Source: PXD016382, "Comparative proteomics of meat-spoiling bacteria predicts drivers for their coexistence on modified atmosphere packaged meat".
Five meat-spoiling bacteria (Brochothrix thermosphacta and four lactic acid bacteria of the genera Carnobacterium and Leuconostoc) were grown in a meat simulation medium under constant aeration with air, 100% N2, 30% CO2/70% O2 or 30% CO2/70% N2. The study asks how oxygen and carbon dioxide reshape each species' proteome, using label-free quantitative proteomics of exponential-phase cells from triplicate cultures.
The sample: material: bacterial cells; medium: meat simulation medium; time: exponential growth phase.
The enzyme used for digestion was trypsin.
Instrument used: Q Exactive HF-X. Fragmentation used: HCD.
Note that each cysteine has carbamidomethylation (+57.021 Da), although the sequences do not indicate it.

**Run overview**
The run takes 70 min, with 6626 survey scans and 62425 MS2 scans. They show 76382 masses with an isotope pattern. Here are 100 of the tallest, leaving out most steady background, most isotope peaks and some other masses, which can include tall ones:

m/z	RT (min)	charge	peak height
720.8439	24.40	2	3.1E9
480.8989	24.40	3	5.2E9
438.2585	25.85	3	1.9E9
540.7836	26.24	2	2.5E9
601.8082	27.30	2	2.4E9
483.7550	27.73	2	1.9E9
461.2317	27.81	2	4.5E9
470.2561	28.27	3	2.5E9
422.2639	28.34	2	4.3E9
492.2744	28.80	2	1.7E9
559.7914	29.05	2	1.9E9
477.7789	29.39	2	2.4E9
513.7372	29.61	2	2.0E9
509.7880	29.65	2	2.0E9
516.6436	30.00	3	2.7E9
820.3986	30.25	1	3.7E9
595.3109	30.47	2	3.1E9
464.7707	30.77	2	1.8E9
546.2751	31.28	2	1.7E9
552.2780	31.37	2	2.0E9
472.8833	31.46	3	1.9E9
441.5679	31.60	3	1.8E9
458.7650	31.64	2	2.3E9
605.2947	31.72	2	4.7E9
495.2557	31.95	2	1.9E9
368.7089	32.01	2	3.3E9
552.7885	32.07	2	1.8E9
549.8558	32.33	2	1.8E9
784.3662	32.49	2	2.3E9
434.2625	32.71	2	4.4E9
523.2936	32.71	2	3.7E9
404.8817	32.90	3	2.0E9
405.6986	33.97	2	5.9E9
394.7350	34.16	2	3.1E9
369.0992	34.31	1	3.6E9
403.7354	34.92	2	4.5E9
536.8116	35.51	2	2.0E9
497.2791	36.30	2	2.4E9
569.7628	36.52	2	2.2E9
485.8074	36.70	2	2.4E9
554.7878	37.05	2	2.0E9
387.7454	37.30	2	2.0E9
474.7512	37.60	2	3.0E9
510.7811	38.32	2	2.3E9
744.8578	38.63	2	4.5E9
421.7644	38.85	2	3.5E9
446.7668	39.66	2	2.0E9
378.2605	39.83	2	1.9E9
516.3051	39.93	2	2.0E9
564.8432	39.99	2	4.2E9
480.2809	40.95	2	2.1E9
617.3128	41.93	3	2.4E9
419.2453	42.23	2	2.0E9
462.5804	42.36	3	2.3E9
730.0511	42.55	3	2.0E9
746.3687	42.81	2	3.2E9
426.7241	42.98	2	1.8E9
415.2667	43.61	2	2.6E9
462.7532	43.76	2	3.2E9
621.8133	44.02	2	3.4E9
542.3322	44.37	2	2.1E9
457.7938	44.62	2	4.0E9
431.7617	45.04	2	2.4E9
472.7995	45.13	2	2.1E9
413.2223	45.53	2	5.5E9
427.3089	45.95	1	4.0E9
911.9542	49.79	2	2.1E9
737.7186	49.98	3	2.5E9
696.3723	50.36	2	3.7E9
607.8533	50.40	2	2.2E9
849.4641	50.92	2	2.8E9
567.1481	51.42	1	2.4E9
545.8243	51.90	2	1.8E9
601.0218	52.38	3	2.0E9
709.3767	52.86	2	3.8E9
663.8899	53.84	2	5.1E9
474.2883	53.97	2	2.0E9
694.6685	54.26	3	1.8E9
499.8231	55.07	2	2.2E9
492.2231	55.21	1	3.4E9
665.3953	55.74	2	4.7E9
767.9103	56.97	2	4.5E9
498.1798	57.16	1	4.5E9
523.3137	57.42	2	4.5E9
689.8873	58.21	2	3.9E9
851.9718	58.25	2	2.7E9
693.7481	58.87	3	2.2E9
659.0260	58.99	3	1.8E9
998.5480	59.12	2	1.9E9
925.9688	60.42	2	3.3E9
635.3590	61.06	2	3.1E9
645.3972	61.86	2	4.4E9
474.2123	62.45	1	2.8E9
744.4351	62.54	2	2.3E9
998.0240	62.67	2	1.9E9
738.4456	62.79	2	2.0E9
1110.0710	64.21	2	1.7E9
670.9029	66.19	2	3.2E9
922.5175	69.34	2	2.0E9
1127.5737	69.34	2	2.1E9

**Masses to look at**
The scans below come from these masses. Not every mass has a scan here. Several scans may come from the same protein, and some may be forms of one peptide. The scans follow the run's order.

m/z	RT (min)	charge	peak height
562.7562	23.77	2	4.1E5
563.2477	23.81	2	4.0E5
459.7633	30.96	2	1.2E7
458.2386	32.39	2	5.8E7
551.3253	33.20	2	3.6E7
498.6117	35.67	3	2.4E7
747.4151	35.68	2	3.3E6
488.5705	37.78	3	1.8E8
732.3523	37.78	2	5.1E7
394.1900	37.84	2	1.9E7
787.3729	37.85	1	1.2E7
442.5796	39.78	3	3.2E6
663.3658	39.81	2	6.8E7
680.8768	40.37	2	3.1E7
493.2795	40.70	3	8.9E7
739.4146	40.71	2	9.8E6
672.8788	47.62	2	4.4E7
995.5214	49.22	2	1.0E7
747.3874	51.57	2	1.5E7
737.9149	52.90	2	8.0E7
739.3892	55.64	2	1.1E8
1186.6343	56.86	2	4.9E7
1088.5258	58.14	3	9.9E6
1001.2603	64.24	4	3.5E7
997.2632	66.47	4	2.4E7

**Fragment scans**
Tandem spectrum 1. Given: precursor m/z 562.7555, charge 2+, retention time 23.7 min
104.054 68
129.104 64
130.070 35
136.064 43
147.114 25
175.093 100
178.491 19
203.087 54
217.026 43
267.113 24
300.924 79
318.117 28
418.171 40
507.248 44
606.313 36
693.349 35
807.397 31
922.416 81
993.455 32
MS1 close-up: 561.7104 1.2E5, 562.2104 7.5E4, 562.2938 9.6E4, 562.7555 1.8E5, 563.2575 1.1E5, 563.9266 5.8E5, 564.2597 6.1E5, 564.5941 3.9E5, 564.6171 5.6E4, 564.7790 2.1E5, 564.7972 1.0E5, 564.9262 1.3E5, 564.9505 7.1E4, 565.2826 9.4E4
Fragment annotation:
y1	147.114
y5	507.248
y6	606.313
y7	693.349
y8	807.397
y9	922.416
y10	993.455
b2	203.087
b3	318.117
y1-H2O	129.104
a2	175.093
immonium M	104.054
Assignment: MADNSVSDASK (almost certain, 99%)
From: Aldo/keto reductase (RAK27_00515, A0AAW9JP74)

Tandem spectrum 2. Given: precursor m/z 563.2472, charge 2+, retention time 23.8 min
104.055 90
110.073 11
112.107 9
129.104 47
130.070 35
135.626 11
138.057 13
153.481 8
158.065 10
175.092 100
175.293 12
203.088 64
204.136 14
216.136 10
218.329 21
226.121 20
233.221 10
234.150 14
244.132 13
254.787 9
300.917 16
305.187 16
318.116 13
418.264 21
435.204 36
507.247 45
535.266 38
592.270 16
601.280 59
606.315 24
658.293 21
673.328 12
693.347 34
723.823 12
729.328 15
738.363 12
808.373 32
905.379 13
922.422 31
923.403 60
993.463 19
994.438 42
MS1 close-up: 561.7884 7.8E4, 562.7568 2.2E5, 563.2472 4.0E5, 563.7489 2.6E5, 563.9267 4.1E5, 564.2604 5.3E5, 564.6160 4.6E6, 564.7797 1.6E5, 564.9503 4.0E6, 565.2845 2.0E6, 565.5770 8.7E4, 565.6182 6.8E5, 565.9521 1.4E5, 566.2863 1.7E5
Compared with scan 1, the neutral mass is about 0.98 Da heavier. Recurring here: that scan's b2, b3, y5, y6 and y7. Moved by the same mass: that scan's y8 to 808.373, y9 to 923.403, y10 to 994.438.
Fragment annotation:
y2	234.150
y3	305.187
y5	507.247
y6	606.315
y7	693.347
y8	808.373
y9	923.403
y10	994.438
b2	203.088
b3	318.116
y1-H2O	129.104
y2-H2O	216.136
y9-H2O	905.379
a2	175.092
immonium M	104.055
Assignment: MADN[Deamidated]SVSDASK (almost certain, 99%)
From: Aldo/keto reductase (RAK27_00515, A0AAW9JP74)

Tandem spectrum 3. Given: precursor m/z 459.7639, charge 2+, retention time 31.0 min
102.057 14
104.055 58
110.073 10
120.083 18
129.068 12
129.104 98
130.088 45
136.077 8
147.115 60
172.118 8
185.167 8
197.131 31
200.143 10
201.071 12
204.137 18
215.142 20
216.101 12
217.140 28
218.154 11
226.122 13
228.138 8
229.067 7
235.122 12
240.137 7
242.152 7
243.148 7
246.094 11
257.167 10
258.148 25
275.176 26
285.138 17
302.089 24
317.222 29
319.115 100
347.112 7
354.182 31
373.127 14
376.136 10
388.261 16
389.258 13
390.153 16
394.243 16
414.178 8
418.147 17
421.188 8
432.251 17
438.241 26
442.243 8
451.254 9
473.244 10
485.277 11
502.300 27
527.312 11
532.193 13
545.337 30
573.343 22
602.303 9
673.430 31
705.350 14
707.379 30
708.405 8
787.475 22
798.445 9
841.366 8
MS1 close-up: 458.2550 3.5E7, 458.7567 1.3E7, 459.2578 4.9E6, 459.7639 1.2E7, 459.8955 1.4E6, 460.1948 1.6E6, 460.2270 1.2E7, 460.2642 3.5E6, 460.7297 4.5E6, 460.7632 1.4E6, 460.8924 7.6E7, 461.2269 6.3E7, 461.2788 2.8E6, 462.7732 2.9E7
Fragment annotation:
y1	147.115
y2	204.137
y3	317.222
y4	432.251
y5	545.337
y6	673.430
y7	787.475
y7++	394.243
b2	246.094
b5	602.303
y1-H2O	129.104
y1-NH3	130.088
b2-NH3	229.067
prec-NH3++	451.254
immonium M	104.055
Assignment: MNKIDLGK (almost certain, 99%)
From: Aldo/keto reductase (RAK27_00515, A0AAW9JP74)

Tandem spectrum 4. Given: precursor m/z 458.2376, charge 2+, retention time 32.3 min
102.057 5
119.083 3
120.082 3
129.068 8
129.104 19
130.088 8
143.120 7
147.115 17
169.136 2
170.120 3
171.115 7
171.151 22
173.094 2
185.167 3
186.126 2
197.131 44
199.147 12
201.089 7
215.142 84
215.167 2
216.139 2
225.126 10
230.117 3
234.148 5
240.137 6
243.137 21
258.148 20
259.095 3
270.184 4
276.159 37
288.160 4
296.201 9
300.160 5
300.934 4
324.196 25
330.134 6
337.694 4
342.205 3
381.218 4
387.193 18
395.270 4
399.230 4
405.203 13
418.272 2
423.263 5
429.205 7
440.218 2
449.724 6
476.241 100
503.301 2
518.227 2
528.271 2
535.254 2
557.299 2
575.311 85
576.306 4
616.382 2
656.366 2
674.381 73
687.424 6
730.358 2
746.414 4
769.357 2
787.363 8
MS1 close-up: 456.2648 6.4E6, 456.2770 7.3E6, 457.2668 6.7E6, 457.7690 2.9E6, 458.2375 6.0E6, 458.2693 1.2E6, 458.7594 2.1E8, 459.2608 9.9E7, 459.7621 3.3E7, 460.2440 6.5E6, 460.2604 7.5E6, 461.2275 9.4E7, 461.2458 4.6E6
Fragment annotation:
y1	147.115
y2	234.148
y3	381.218
y6	730.358
y7	787.363
b2	186.126
b5	535.254
b7	769.357
y1-H2O	129.104
y1-NH3	130.088
y2-H2O	216.139
b5-NH3	518.227
prec-NH3++	449.724
immonium F	120.082
Assignment: KGSFDFSK (highly likely, 90%)
From: Aldo/keto reductase (RAK27_00515, A0AAW9JP74)

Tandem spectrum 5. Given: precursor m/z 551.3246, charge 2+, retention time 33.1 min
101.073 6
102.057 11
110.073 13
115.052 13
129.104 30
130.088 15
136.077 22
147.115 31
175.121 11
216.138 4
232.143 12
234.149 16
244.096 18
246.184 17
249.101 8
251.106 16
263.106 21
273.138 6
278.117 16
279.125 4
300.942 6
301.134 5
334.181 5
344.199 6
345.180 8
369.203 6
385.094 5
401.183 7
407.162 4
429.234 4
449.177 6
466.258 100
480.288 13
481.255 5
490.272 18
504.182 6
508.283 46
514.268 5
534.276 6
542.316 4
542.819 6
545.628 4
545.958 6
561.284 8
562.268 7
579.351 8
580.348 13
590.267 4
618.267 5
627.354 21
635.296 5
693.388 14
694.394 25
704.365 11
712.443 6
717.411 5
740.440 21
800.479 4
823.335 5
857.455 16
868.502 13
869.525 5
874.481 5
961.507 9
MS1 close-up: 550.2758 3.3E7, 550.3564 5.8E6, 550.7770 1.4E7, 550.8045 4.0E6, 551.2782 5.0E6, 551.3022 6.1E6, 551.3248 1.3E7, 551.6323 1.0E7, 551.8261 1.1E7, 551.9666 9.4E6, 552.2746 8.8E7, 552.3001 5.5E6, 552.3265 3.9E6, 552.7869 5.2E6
Fragment annotation:
y1	147.115
y2	234.149
b3	401.183
b4	514.268
b5	627.354
b6	740.440
b7	868.502
y1-H2O	129.104
y1-NH3	130.088
y2-H2O	216.138
y3-H2O	344.199
y3-NH3	345.180
a6	712.443
prec-H2O++	542.316
immonium Q	101.073
immonium E	102.057
prec-H2O++ M+1	542.819
Assignment: REDILIQSK (almost certain, 99%)
From: Aldo/keto reductase (RAK27_00515, A0AAW9JP74)

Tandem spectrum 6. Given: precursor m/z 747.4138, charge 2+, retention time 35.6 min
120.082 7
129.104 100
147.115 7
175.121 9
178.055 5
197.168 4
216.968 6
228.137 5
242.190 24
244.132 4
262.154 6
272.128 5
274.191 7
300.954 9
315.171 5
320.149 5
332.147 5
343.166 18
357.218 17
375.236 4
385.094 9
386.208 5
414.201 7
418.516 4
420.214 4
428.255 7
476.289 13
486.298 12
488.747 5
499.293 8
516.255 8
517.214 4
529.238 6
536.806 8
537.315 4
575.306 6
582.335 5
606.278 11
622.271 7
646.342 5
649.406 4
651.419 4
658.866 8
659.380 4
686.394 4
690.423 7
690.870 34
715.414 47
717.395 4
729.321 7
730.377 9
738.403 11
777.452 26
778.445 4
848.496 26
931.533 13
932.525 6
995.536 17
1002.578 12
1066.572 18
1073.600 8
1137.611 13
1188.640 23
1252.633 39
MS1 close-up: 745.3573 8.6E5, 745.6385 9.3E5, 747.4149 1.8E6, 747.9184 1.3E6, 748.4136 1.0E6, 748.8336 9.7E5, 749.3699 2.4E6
Fragment annotation:
y1	175.121
y2	262.154
y3	375.236
y4	476.289
y6	690.423
y7	777.452
y8	848.496
y9	995.536
y10	1066.572
y11	1137.611
y12	1252.633
y13++	690.870
b2	242.190
b3	357.218
b4	428.255
b5	499.293
y9-CH4SO	931.533
y12-CH4SO	1188.640
y13-CH4SO++	658.866
b6-CH4SO	582.335
prec-CH4SO++	715.414
prec-H2O++	738.403
int KDA	315.171
int KDAA	386.208
Assignment: IKDAAM[Oxidation]ASTITLSR (almost certain, 99%)
From: Aldo/keto reductase (RAK27_00515, A0AAW9JP74)

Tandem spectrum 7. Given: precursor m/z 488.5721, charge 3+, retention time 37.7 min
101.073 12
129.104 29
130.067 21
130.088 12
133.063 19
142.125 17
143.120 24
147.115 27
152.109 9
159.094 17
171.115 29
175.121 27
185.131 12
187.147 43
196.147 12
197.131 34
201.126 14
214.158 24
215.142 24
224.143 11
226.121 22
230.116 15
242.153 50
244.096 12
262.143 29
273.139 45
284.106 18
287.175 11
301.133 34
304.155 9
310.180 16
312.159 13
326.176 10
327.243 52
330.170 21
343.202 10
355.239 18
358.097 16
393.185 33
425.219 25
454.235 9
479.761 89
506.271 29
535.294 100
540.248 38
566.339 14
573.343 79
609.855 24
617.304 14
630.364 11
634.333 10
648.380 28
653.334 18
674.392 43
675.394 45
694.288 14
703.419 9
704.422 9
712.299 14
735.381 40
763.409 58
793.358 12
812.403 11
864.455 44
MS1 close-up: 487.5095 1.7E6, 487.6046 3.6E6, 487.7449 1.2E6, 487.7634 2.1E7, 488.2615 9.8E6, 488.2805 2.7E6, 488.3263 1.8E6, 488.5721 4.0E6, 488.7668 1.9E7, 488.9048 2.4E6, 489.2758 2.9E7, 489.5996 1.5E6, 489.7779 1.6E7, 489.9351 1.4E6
Fragment annotation:
y1	175.121
y3	425.219
y4	540.248
y5	653.334
b2	201.126
b7	712.299
y6-NH3	735.381
b7-H2O	694.288
b8-H2O	793.358
Assignment: SIDHDGSVLDYSR (highly likely, 90%)
From: Aldo/keto reductase (RAK27_00515, A0AAW9JP74)

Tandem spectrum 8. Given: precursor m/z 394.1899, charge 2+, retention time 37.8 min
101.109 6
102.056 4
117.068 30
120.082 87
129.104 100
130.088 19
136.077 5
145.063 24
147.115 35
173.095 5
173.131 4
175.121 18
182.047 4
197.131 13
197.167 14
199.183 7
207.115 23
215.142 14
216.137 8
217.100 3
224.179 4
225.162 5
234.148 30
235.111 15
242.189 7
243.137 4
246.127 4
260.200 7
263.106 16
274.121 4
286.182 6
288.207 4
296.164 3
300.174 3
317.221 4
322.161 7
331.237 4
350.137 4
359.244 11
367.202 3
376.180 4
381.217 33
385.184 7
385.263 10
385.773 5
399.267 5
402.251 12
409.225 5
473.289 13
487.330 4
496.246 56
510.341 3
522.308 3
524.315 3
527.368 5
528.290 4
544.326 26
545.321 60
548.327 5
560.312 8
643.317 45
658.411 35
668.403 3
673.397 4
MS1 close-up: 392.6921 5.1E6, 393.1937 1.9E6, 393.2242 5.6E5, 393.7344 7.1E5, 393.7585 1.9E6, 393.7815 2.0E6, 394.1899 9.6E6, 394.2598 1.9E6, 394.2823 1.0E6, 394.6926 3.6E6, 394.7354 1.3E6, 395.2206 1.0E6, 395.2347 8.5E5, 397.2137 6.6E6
Compared with scan 4, the neutral mass is about 128.10 Da lighter. Recurring here: scan 4's y1, y2 and y3.
Fragment annotation:
y1	147.115
y2	234.148
y3	381.217
y4	496.246
y5	643.317
y5++	322.161
b2	145.063
y1-H2O	129.104
y1-NH3	130.088
y2-H2O	216.137
b3-H2O	274.121
a2	117.068
prec-H2O++	385.184
int SF-CO	207.115
int SF-H2O	217.100
int SF	235.111
int FD	263.106
int SFD	350.137
immonium K	101.109
immonium F	120.082
Assignment: GSFDFSK (almost certain, 99%)
From: Aldo/keto reductase (RAK27_00515, A0AAW9JP74)

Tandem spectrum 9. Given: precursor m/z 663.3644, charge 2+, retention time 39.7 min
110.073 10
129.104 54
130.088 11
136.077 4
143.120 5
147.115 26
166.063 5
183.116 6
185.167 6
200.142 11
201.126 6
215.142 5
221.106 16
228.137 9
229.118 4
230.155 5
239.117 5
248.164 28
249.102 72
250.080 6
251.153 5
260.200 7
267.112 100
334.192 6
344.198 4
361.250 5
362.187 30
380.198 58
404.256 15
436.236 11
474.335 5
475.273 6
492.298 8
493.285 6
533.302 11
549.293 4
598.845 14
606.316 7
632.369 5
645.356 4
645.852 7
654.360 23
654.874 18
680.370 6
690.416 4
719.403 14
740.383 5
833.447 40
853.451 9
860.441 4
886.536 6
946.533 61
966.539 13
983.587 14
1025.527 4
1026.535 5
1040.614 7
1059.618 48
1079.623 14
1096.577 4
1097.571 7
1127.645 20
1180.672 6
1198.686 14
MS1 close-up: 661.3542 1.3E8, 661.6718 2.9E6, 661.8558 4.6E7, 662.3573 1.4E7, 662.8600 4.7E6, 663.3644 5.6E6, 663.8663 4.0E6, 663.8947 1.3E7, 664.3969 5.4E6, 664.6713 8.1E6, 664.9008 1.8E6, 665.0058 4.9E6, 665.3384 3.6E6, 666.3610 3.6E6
Fragment annotation:
y1	147.115
y2	260.200
y4	404.256
y5	533.302
y6	632.369
y7	719.403
y8	833.447
y9	946.533
y10	1059.618
y11++	598.845
b2	267.112
b3	380.198
b4	493.285
y1-H2O	129.104
y1-NH3	130.088
b2-H2O	249.102
b3-H2O	362.187
b4-H2O	475.273
a2	239.117
prec-H2O++	654.360
int SL-H2O	183.116
int IN-CO	200.142
int SL	201.126
int IN	228.137
int HI	251.153
immonium H	110.073
Assignment: EHIINSVEGSLK (almost certain, 99%)
From: Aldo/keto reductase (RAK27_00515, A0AAW9JP74)

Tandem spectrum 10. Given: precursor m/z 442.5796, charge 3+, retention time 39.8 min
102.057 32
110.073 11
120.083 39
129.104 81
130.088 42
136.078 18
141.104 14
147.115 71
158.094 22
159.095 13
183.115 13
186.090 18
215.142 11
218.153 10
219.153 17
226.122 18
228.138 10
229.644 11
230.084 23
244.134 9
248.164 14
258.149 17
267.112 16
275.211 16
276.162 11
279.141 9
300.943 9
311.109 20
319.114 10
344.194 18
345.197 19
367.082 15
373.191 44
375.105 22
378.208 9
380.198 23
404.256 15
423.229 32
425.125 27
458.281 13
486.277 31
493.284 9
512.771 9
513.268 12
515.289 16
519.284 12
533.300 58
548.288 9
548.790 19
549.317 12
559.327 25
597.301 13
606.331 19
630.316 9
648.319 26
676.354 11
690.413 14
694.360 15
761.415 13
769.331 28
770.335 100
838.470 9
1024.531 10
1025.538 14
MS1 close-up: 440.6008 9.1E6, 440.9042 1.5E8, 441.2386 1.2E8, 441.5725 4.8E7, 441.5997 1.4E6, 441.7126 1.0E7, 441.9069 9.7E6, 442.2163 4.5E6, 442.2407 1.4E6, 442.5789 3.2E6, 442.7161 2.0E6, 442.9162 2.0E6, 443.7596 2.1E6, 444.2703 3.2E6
The same neutral mass as scan 9, at another charge and at about the same time. Recurring here: that scan's b2, b3, b4, y1, y4 and y5.
Fragment annotation:
y1	147.115
y4	404.256
y5	533.300
b2	267.112
b3	380.198
b4	493.284
b6	694.360
y1-H2O	129.104
y1-NH3	130.088
y5-H2O	515.289
y5-H2O++	258.149
b6-H2O	676.354
a1	102.057
immonium H	110.073
Assignment: EHIINSVEGSLK (almost certain, 99%)
From: Aldo/keto reductase (RAK27_00515, A0AAW9JP74)

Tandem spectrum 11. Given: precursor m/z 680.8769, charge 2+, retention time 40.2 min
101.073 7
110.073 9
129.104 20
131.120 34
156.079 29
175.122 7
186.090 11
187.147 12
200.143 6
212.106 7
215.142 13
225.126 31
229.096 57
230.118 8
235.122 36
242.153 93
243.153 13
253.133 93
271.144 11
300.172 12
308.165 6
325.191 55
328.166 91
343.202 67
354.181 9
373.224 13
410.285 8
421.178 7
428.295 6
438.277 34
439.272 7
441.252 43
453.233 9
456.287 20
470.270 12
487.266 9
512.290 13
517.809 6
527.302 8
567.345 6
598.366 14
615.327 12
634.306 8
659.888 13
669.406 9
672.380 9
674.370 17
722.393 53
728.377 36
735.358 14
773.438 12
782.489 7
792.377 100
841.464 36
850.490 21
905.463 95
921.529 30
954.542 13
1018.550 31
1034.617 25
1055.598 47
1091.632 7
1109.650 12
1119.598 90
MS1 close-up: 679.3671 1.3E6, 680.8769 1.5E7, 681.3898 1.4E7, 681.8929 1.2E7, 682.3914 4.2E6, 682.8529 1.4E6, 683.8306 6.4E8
Fragment annotation:
y1	175.122
y3	373.224
y4	487.266
y5	634.306
y6	735.358
y7	792.377
y8	905.463
y8++	453.233
y9	1018.550
y10	1119.598
b2	242.153
b3	343.202
b4	456.287
y7-CH4SO	728.377
y8-CH4SO	841.464
y10-CH4SO	1055.598
y11-H2O++	615.327
b2-NH3	225.126
b3-H2O	325.191
b4-H2O	438.277
a4	428.295
int TI-CO	187.147
int NP	212.106
int TI	215.142
int QT	230.118
immonium Q	101.073
Assignment: IQTIIGTM[Oxidation]NPTR (almost certain, 99%)
From: Aldo/keto reductase (RAK27_00515, A0AAW9JP74)

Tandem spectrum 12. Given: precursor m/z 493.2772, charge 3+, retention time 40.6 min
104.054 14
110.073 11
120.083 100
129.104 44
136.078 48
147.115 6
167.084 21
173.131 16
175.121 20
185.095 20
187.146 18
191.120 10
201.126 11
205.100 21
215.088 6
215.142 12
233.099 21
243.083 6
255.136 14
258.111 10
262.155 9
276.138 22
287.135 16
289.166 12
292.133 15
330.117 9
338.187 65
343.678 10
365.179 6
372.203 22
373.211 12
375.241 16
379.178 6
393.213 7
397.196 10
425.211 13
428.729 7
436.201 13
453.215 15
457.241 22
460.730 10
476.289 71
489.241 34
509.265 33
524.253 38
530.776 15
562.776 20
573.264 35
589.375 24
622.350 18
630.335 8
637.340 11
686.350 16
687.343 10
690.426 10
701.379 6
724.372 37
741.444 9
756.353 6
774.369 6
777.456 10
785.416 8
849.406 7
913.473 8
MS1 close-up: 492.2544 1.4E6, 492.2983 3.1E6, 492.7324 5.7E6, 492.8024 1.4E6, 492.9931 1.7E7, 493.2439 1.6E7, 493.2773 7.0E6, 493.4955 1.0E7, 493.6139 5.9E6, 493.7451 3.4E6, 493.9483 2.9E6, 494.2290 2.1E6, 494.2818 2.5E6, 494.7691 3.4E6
Compared with scan 6, the neutral mass is about 16.00 Da lighter. Shared peaks include scan 6's y1, y2, y3, y4, y6 and y7.
Fragment annotation:
y1	175.121
y2	262.155
y3	375.241
y4	476.289
y5	589.375
y6	690.426
y7	777.456
b6	630.335
b7	701.379
immonium M	104.054
Assignment: IKDAAMASTITLSR (highly likely, 90%)
From: Aldo/keto reductase (RAK27_00515, A0AAW9JP74)
Likely also present: LTKDDNSAFGAYLHM[Oxidation]GGR, charge 4, m/z 492.99; its peaks: b2 215.142, y3 289.166, y4 436.201, y5 573.264, y6 686.350, b6 687.343, b7 774.369

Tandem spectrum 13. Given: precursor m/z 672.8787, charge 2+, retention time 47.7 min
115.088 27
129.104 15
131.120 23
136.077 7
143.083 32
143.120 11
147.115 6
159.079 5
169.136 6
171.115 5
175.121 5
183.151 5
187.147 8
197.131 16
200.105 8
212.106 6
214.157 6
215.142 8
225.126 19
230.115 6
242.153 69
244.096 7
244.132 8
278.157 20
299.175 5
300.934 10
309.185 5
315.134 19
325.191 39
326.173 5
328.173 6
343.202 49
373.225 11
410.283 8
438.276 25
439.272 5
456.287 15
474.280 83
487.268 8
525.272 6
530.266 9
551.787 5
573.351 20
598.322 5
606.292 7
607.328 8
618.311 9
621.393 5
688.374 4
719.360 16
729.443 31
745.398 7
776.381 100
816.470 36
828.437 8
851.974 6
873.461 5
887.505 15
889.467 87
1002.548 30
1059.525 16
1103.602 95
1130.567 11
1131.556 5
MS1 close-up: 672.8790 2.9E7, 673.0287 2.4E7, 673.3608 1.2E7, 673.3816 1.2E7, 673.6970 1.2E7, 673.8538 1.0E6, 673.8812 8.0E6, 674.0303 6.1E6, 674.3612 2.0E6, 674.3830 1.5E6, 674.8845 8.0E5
Compared with scan 11, the neutral mass is about 16.00 Da lighter. Shared peaks include that scan's b2, b3, b4, y1, y3 and y4. Moved by the same mass: scan 11's y5 to 618.311, y6 to 719.360, y7 to 776.381, y8 to 889.467, y9 to 1002.548.
Fragment annotation:
y1	175.121
y3	373.225
y4	487.268
y5	618.311
y6	719.360
y7	776.381
y8	889.467
y9	1002.548
y10	1103.602
b2	242.153
b3	343.202
b4	456.287
y11-H2O++	607.328
b2-NH3	225.126
b3-H2O	325.191
b3-NH3	326.173
b4-H2O	438.276
a2	214.157
int IG-CO	143.120
int GT	159.079
int IG	171.115
int TI-CO	187.147
int TI-H2O	197.131
int NP	212.106
int TI	215.142
int QT	230.115
Assignment: IQTIIGTMNPTR (almost certain, 99%)
From: Aldo/keto reductase (RAK27_00515, A0AAW9JP74)
Likely also present: AAGDPIKGYEGAASGVVPVMK, charge 3, m/z 673.02; its peaks: b2 143.083, y1 147.115, b3 200.105, y2 278.157, b4 315.134, y4 474.280, b6 525.272, y5 573.351, y7 729.443, y8 816.470, b9 873.461, b11 1059.525, b12 1130.567

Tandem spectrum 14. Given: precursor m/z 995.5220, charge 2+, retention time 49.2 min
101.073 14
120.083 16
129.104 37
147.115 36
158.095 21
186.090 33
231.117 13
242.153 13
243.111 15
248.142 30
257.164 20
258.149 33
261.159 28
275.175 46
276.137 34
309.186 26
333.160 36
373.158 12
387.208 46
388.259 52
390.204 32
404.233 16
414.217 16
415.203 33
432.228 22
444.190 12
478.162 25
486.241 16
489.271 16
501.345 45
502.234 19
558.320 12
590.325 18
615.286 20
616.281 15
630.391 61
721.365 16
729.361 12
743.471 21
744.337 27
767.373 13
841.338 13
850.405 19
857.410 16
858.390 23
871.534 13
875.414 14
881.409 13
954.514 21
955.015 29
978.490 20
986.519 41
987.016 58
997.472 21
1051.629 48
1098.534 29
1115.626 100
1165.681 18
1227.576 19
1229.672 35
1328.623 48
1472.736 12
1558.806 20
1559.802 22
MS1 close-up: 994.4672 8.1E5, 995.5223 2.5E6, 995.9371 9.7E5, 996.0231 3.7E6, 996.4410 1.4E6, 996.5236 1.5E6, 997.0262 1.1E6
Fragment annotation:
y1	147.115
y2	275.175
y3	388.259
y4	501.345
y5	630.391
y6	743.471
y7	871.534
y9	1115.626
y9++	558.320
y10	1229.672
y13	1558.806
b2	276.137
b3	333.160
b4	432.228
b8	875.414
y1-H2O	129.104
y2-H2O	257.164
y2-NH3	258.149
y9-CH4SO	1051.629
b4-H2O	414.217
b4-NH3	415.203
b5-NH3	502.234
b6-NH3	616.281
b7-NH3	744.337
b8-H2O	857.410
b8-NH3	858.390
a1	101.073
a2	248.142
a4	404.233
prec-H2O++	986.519
int QI	242.153
int NQ	243.111
int PM[Oxidation]Q	373.158
int SNQN	444.190
int PM[Oxidation]QI	486.241
int PM[Oxidation]QIE	615.286
immonium F	120.083
prec-H2O++ M+1	987.016
y13 M+1	1559.802
Assignment: QFGVSNQNPM[Oxidation]QIELLQK (almost certain, 99%)
From: Aldo/keto reductase (RAK27_00515, A0AAW9JP74)

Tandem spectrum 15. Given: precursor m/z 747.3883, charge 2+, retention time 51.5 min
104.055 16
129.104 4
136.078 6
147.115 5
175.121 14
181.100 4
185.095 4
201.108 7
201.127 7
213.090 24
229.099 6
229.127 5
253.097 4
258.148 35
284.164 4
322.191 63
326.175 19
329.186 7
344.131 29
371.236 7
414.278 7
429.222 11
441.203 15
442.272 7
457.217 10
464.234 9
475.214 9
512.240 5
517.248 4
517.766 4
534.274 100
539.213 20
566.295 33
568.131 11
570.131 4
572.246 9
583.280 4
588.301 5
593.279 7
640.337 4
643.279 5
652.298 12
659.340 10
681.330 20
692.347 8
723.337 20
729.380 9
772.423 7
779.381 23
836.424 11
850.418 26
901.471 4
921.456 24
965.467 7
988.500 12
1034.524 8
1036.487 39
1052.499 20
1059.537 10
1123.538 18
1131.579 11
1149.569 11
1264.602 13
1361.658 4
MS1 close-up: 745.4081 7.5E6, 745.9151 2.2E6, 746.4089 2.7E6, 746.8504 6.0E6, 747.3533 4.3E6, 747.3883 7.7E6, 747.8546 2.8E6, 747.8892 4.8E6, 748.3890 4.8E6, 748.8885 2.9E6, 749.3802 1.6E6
Fragment annotation:
y1	175.121
y4	539.213
y5	652.298
y6	723.337
y7	836.424
y8	965.467
y9	1052.499
y10	1123.538
b3	258.148
b4	371.236
b5	442.272
y4-CH4SO	475.214
y5-CH4SO	588.301
y6-CH4SO	659.340
y7-CH4SO	772.423
y8-CH4SO	901.471
y9-CH4SO	988.500
y10-CH4SO	1059.537
b7-H2O	640.337
a5	414.278
immonium M	104.055
Assignment: SGLLASEIALGCM[Oxidation]R (almost certain, 99%)
From: Aldo/keto reductase (RAK27_00515, A0AAW9JP74)
Likely also present: MPDLNAASVESAMR, charge 2, m/z 746.36; its peaks: b3 344.131, b4 457.217, y4 464.234, y5 593.279, y6 692.347, y7 779.381, y8 850.418, y9 921.456

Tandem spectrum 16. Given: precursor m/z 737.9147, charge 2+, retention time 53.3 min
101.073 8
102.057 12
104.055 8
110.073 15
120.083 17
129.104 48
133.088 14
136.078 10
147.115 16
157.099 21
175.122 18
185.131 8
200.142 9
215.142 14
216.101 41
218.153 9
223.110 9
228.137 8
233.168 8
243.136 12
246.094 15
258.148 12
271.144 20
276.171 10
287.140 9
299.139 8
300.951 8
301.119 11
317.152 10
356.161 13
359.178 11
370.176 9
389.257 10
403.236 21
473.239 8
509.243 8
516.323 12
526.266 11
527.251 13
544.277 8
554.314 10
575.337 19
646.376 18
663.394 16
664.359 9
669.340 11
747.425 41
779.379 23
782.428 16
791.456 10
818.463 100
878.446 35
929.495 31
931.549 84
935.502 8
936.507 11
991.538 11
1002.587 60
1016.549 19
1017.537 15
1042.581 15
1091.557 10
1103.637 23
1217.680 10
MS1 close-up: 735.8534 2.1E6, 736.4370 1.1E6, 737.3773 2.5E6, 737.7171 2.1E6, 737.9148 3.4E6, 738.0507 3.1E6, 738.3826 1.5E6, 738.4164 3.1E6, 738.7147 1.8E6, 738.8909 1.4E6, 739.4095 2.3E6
Fragment annotation:
y1	175.122
y2	276.171
y3	389.257
y4	575.337
y5	646.376
y6	747.425
y7	818.463
y8	931.549
y9	1002.587
y10	1103.637
y11	1217.680
b2	157.099
b3	258.148
b5	473.239
b6	544.277
b6-H2O	526.266
b6-NH3	527.251
a2	129.104
int AI	185.131
int IT	215.142
int TN	216.101
int NTA	287.140
int TNT-H2O	299.139
int TNT	317.152
int TAW	359.178
Assignment: GVTNTAIATAWITR (almost certain, 99%)
From: Aldo/keto reductase (RAK27_00515, A0AAW9JP74)
Likely also present: LGEHNIDVLEGNEQFINAAK, charge 3, m/z 737.72; its peaks: y1 147.115, y2 218.153, y4 403.236, y5 516.323, y6 663.394, b7 779.379, y7 791.456, b8 878.446, b9 991.538, y10 1091.557

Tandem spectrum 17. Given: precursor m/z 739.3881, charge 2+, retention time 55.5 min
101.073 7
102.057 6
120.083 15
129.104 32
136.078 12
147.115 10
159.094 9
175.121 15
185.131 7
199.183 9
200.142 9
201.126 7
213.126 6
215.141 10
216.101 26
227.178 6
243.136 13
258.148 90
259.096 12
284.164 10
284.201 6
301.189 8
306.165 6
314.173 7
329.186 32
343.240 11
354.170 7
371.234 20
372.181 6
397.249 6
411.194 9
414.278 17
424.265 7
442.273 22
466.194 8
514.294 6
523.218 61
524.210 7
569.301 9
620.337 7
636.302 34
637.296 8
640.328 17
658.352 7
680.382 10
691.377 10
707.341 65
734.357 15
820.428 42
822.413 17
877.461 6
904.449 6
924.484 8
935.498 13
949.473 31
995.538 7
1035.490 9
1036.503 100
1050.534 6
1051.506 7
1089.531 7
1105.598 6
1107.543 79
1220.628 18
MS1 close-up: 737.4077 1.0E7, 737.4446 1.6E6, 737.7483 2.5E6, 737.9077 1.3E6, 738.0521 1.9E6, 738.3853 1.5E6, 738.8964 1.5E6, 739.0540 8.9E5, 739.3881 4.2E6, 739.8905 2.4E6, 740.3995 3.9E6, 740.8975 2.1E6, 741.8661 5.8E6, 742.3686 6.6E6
Against scan 15, the neutral mass is about 16.00 Da lighter. Shared peaks include scan 15's b3, b4, b5 and y1. Shifted by that mass: scan 15's y4 to 523.218, y5 to 636.302, y6 to 707.341, y7 to 820.428, y8 to 949.473.
Fragment annotation:
y1	175.121
y2	306.165
y3	466.194
y4	523.218
y5	636.302
y6	707.341
y7	820.428
y8	949.473
y9	1036.503
y10	1107.543
y11	1220.628
b3	258.148
b4	371.234
b5	442.273
b7	658.352
y10-H2O	1089.531
b5-H2O	424.265
a4	343.240
a5	414.278
int LA	185.131
int LL-CO	199.183
int EI-CO	215.141
int LL	227.178
int EI	243.136
int GLL	284.201
int EIA	314.173
immonium E	102.057
Assignment: SGLLASEIALGCMR (almost certain, 99%)
From: Aldo/keto reductase (RAK27_00515, A0AAW9JP74)

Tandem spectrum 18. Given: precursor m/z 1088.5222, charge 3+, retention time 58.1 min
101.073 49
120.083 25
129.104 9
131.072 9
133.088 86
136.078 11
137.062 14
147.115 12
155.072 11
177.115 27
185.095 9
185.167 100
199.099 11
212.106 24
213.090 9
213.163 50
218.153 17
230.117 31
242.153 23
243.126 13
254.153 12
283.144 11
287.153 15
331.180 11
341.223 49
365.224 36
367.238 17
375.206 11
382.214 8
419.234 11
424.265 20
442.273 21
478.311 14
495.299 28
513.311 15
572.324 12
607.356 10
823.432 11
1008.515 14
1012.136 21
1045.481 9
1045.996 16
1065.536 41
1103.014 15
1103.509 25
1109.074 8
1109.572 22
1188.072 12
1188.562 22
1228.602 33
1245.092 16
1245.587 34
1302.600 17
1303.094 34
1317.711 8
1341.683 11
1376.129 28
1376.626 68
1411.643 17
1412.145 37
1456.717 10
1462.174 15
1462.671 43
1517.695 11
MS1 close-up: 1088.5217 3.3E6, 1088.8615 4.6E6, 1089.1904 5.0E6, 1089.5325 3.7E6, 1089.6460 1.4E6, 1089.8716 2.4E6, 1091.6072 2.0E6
Fragment annotation:
y1	147.115
y2	218.153
y3	365.224
y4	478.311
y5	607.356
y7	823.432
y10	1008.515
y11	1065.536
y12	1228.602
y13	1341.683
y14	1456.717
y20++	1103.014
y22++	1188.072
y23++	1245.092
y24++	1302.600
y25++	1376.129
y26++	1411.643
y27++	1462.174
b2	213.163
b3	341.223
b4	442.273
b5	513.311
y1-H2O	129.104
y28-NH3++	1517.695
b4-H2O	424.265
b5-H2O	495.299
a2	185.167
int QT-H2O	212.106
int QT	230.117
int IQ	242.153
immonium Q	101.073
immonium F	120.083
immonium Y	136.078
y20++ M+1	1103.509
y23++ M+1	1245.587
y24++ M+1	1303.094
y25++ M+1	1376.626
y26++ M+1	1412.145
y27++ M+1	1462.671
Assignment: VIQTAFDNGIDFYDHADIYGGGASEEIFAK (almost certain, 99%)
From: Aldo/keto reductase (RAK27_00515, A0AAW9JP74)

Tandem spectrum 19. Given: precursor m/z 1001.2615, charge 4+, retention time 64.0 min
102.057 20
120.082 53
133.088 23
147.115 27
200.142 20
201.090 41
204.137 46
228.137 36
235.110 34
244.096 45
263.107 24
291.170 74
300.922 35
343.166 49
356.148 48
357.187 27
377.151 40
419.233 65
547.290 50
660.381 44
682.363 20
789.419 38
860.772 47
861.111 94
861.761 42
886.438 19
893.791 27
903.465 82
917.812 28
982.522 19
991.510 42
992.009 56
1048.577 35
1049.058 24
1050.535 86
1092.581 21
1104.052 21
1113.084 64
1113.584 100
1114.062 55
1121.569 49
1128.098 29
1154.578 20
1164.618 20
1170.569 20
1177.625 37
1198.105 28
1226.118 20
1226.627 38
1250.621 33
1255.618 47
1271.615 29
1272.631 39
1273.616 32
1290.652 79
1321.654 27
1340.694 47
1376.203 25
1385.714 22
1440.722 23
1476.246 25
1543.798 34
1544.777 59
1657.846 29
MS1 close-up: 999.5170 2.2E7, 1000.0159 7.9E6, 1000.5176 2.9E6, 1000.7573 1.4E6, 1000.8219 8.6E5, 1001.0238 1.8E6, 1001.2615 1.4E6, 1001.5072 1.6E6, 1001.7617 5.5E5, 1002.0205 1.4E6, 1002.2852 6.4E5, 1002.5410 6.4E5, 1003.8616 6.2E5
Fragment annotation:
y1	147.115
y2	204.137
y3	291.170
y4	419.233
y5	547.290
y6	660.381
y7	789.419
y8	903.465
y9	1050.535
y10	1121.569
y11	1250.621
y12	1321.654
b2	228.137
b19++	1113.084
b22++	1290.652
b22+++	860.772
b23+++	893.791
y8-NH3	886.438
a2	200.142
int EPE	356.148
immonium E	102.057
immonium F	120.082
b22+++ M+1	861.111
b19++ M+1	1113.584
Assignment: LNM[Oxidation]DYLDALVLHRPDTLVEPEEVAEAFNELQQSGK selected as M+2 (about even, 55%) / LN[Deamidated]M[Oxidation]DYLDALVLHRPDTLVEPEEVAEAFNELQQSGK selected as M+1 (less likely, 35%)
From: Aldo/keto reductase (RAK27_00515, A0AAW9JP74)

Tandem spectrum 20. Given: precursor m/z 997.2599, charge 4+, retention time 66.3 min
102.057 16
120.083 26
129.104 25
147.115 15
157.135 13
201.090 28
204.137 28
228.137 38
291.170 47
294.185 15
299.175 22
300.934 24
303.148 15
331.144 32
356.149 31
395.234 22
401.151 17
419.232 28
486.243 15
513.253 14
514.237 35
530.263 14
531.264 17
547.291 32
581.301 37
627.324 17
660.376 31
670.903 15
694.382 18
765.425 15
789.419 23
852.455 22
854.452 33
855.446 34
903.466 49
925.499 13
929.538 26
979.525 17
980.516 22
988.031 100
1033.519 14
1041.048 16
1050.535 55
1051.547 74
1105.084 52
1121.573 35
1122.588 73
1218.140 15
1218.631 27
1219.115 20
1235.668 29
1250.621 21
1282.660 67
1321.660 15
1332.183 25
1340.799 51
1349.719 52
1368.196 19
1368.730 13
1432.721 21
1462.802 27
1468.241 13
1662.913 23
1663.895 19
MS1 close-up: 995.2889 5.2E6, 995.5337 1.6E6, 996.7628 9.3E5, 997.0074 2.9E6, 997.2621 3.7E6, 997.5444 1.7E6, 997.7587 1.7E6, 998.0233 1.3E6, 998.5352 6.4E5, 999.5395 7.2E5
Fragment annotation:
y1	147.115
y2	204.137
y3	291.170
y4	419.232
y5	547.291
y6	660.376
y7	789.419
y8	903.466
y9	1050.535
y10	1121.573
y11	1250.621
y12	1321.660
b2	228.137
b19++	1105.084
b21++	1218.140
b22++	1282.660
b22+++	855.446
b23++	1332.183
y1-H2O	129.104
y5-NH3	530.263
int EPE	356.149
immonium E	102.057
immonium F	120.083
y5-NH3 M+1	531.264
y9 M+1	1051.547
b21++ M+1	1218.631
Assignment: LNMDYLDALVLHRPDTLVEPEEVAEAFNELQQSGK selected as M+2 (almost certain, 98%)
From: Aldo/keto reductase (RAK27_00515, A0AAW9JP74)

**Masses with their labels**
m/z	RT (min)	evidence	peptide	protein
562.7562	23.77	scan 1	MADNSVSDASK	Aldo/keto reductase (A0AAW9JP74)
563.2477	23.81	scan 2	MADN[Deamidated]SVSDASK	Aldo/keto reductase (A0AAW9JP74)
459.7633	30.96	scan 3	MNKIDLGK	Aldo/keto reductase (A0AAW9JP74)
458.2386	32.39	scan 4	KGSFDFSK	Aldo/keto reductase (A0AAW9JP74)
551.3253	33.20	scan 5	REDILIQSK	Aldo/keto reductase (A0AAW9JP74)
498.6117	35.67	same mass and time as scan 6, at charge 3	IKDAAM[Oxidation]ASTITLSR	Aldo/keto reductase (A0AAW9JP74)
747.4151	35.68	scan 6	IKDAAM[Oxidation]ASTITLSR	Aldo/keto reductase (A0AAW9JP74)
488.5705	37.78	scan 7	SIDHDGSVLDYSR	Aldo/keto reductase (A0AAW9JP74)
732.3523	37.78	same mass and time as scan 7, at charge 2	SIDHDGSVLDYSR	Aldo/keto reductase (A0AAW9JP74)
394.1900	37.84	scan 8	GSFDFSK	Aldo/keto reductase (A0AAW9JP74)
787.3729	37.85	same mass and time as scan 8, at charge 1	GSFDFSK	Aldo/keto reductase (A0AAW9JP74)
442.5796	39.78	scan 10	EHIINSVEGSLK	Aldo/keto reductase (A0AAW9JP74)
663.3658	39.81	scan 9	EHIINSVEGSLK	Aldo/keto reductase (A0AAW9JP74)
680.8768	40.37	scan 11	IQTIIGTM[Oxidation]NPTR	Aldo/keto reductase (A0AAW9JP74)
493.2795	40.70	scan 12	IKDAAMASTITLSR	Aldo/keto reductase (A0AAW9JP74)
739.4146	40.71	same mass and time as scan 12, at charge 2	IKDAAMASTITLSR	Aldo/keto reductase (A0AAW9JP74)
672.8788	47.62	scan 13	IQTIIGTMNPTR	Aldo/keto reductase (A0AAW9JP74)
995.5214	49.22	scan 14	QFGVSNQNPM[Oxidation]QIELLQK	Aldo/keto reductase (A0AAW9JP74)
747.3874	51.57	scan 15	SGLLASEIALGCM[Oxidation]R	Aldo/keto reductase (A0AAW9JP74)
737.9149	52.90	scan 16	GVTNTAIATAWITR	Aldo/keto reductase (A0AAW9JP74)
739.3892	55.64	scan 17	SGLLASEIALGCMR	Aldo/keto reductase (A0AAW9JP74)
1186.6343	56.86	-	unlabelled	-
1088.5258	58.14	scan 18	VIQTAFDNGIDFYDHADIYGGGASEEIFAK	Aldo/keto reductase (A0AAW9JP74)
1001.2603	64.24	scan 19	LNM[Oxidation]DYLDALVLHRPDTLVEPEEVAEAFNELQQSGK selected as M+2 (uncertain)	Aldo/keto reductase (A0AAW9JP74)
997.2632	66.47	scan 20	LNMDYLDALVLHRPDTLVEPEEVAEAFNELQQSGK selected as M+2	Aldo/keto reductase (A0AAW9JP74)

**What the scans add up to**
- Scans 1, 2, 3, 4, 5, 6, 7, 8, 9, 10, 11, 12, 13, 14, 15, 16, 17, 18, 19 and 20: 14 peptides of Aldo/keto reductase (RAK27_00515, A0AAW9JP74). These scans cover residues 1-63, 72-80, 85-104, 106-140, 143-159, 193-205, 247-260 and 265-290 of its 305 residues.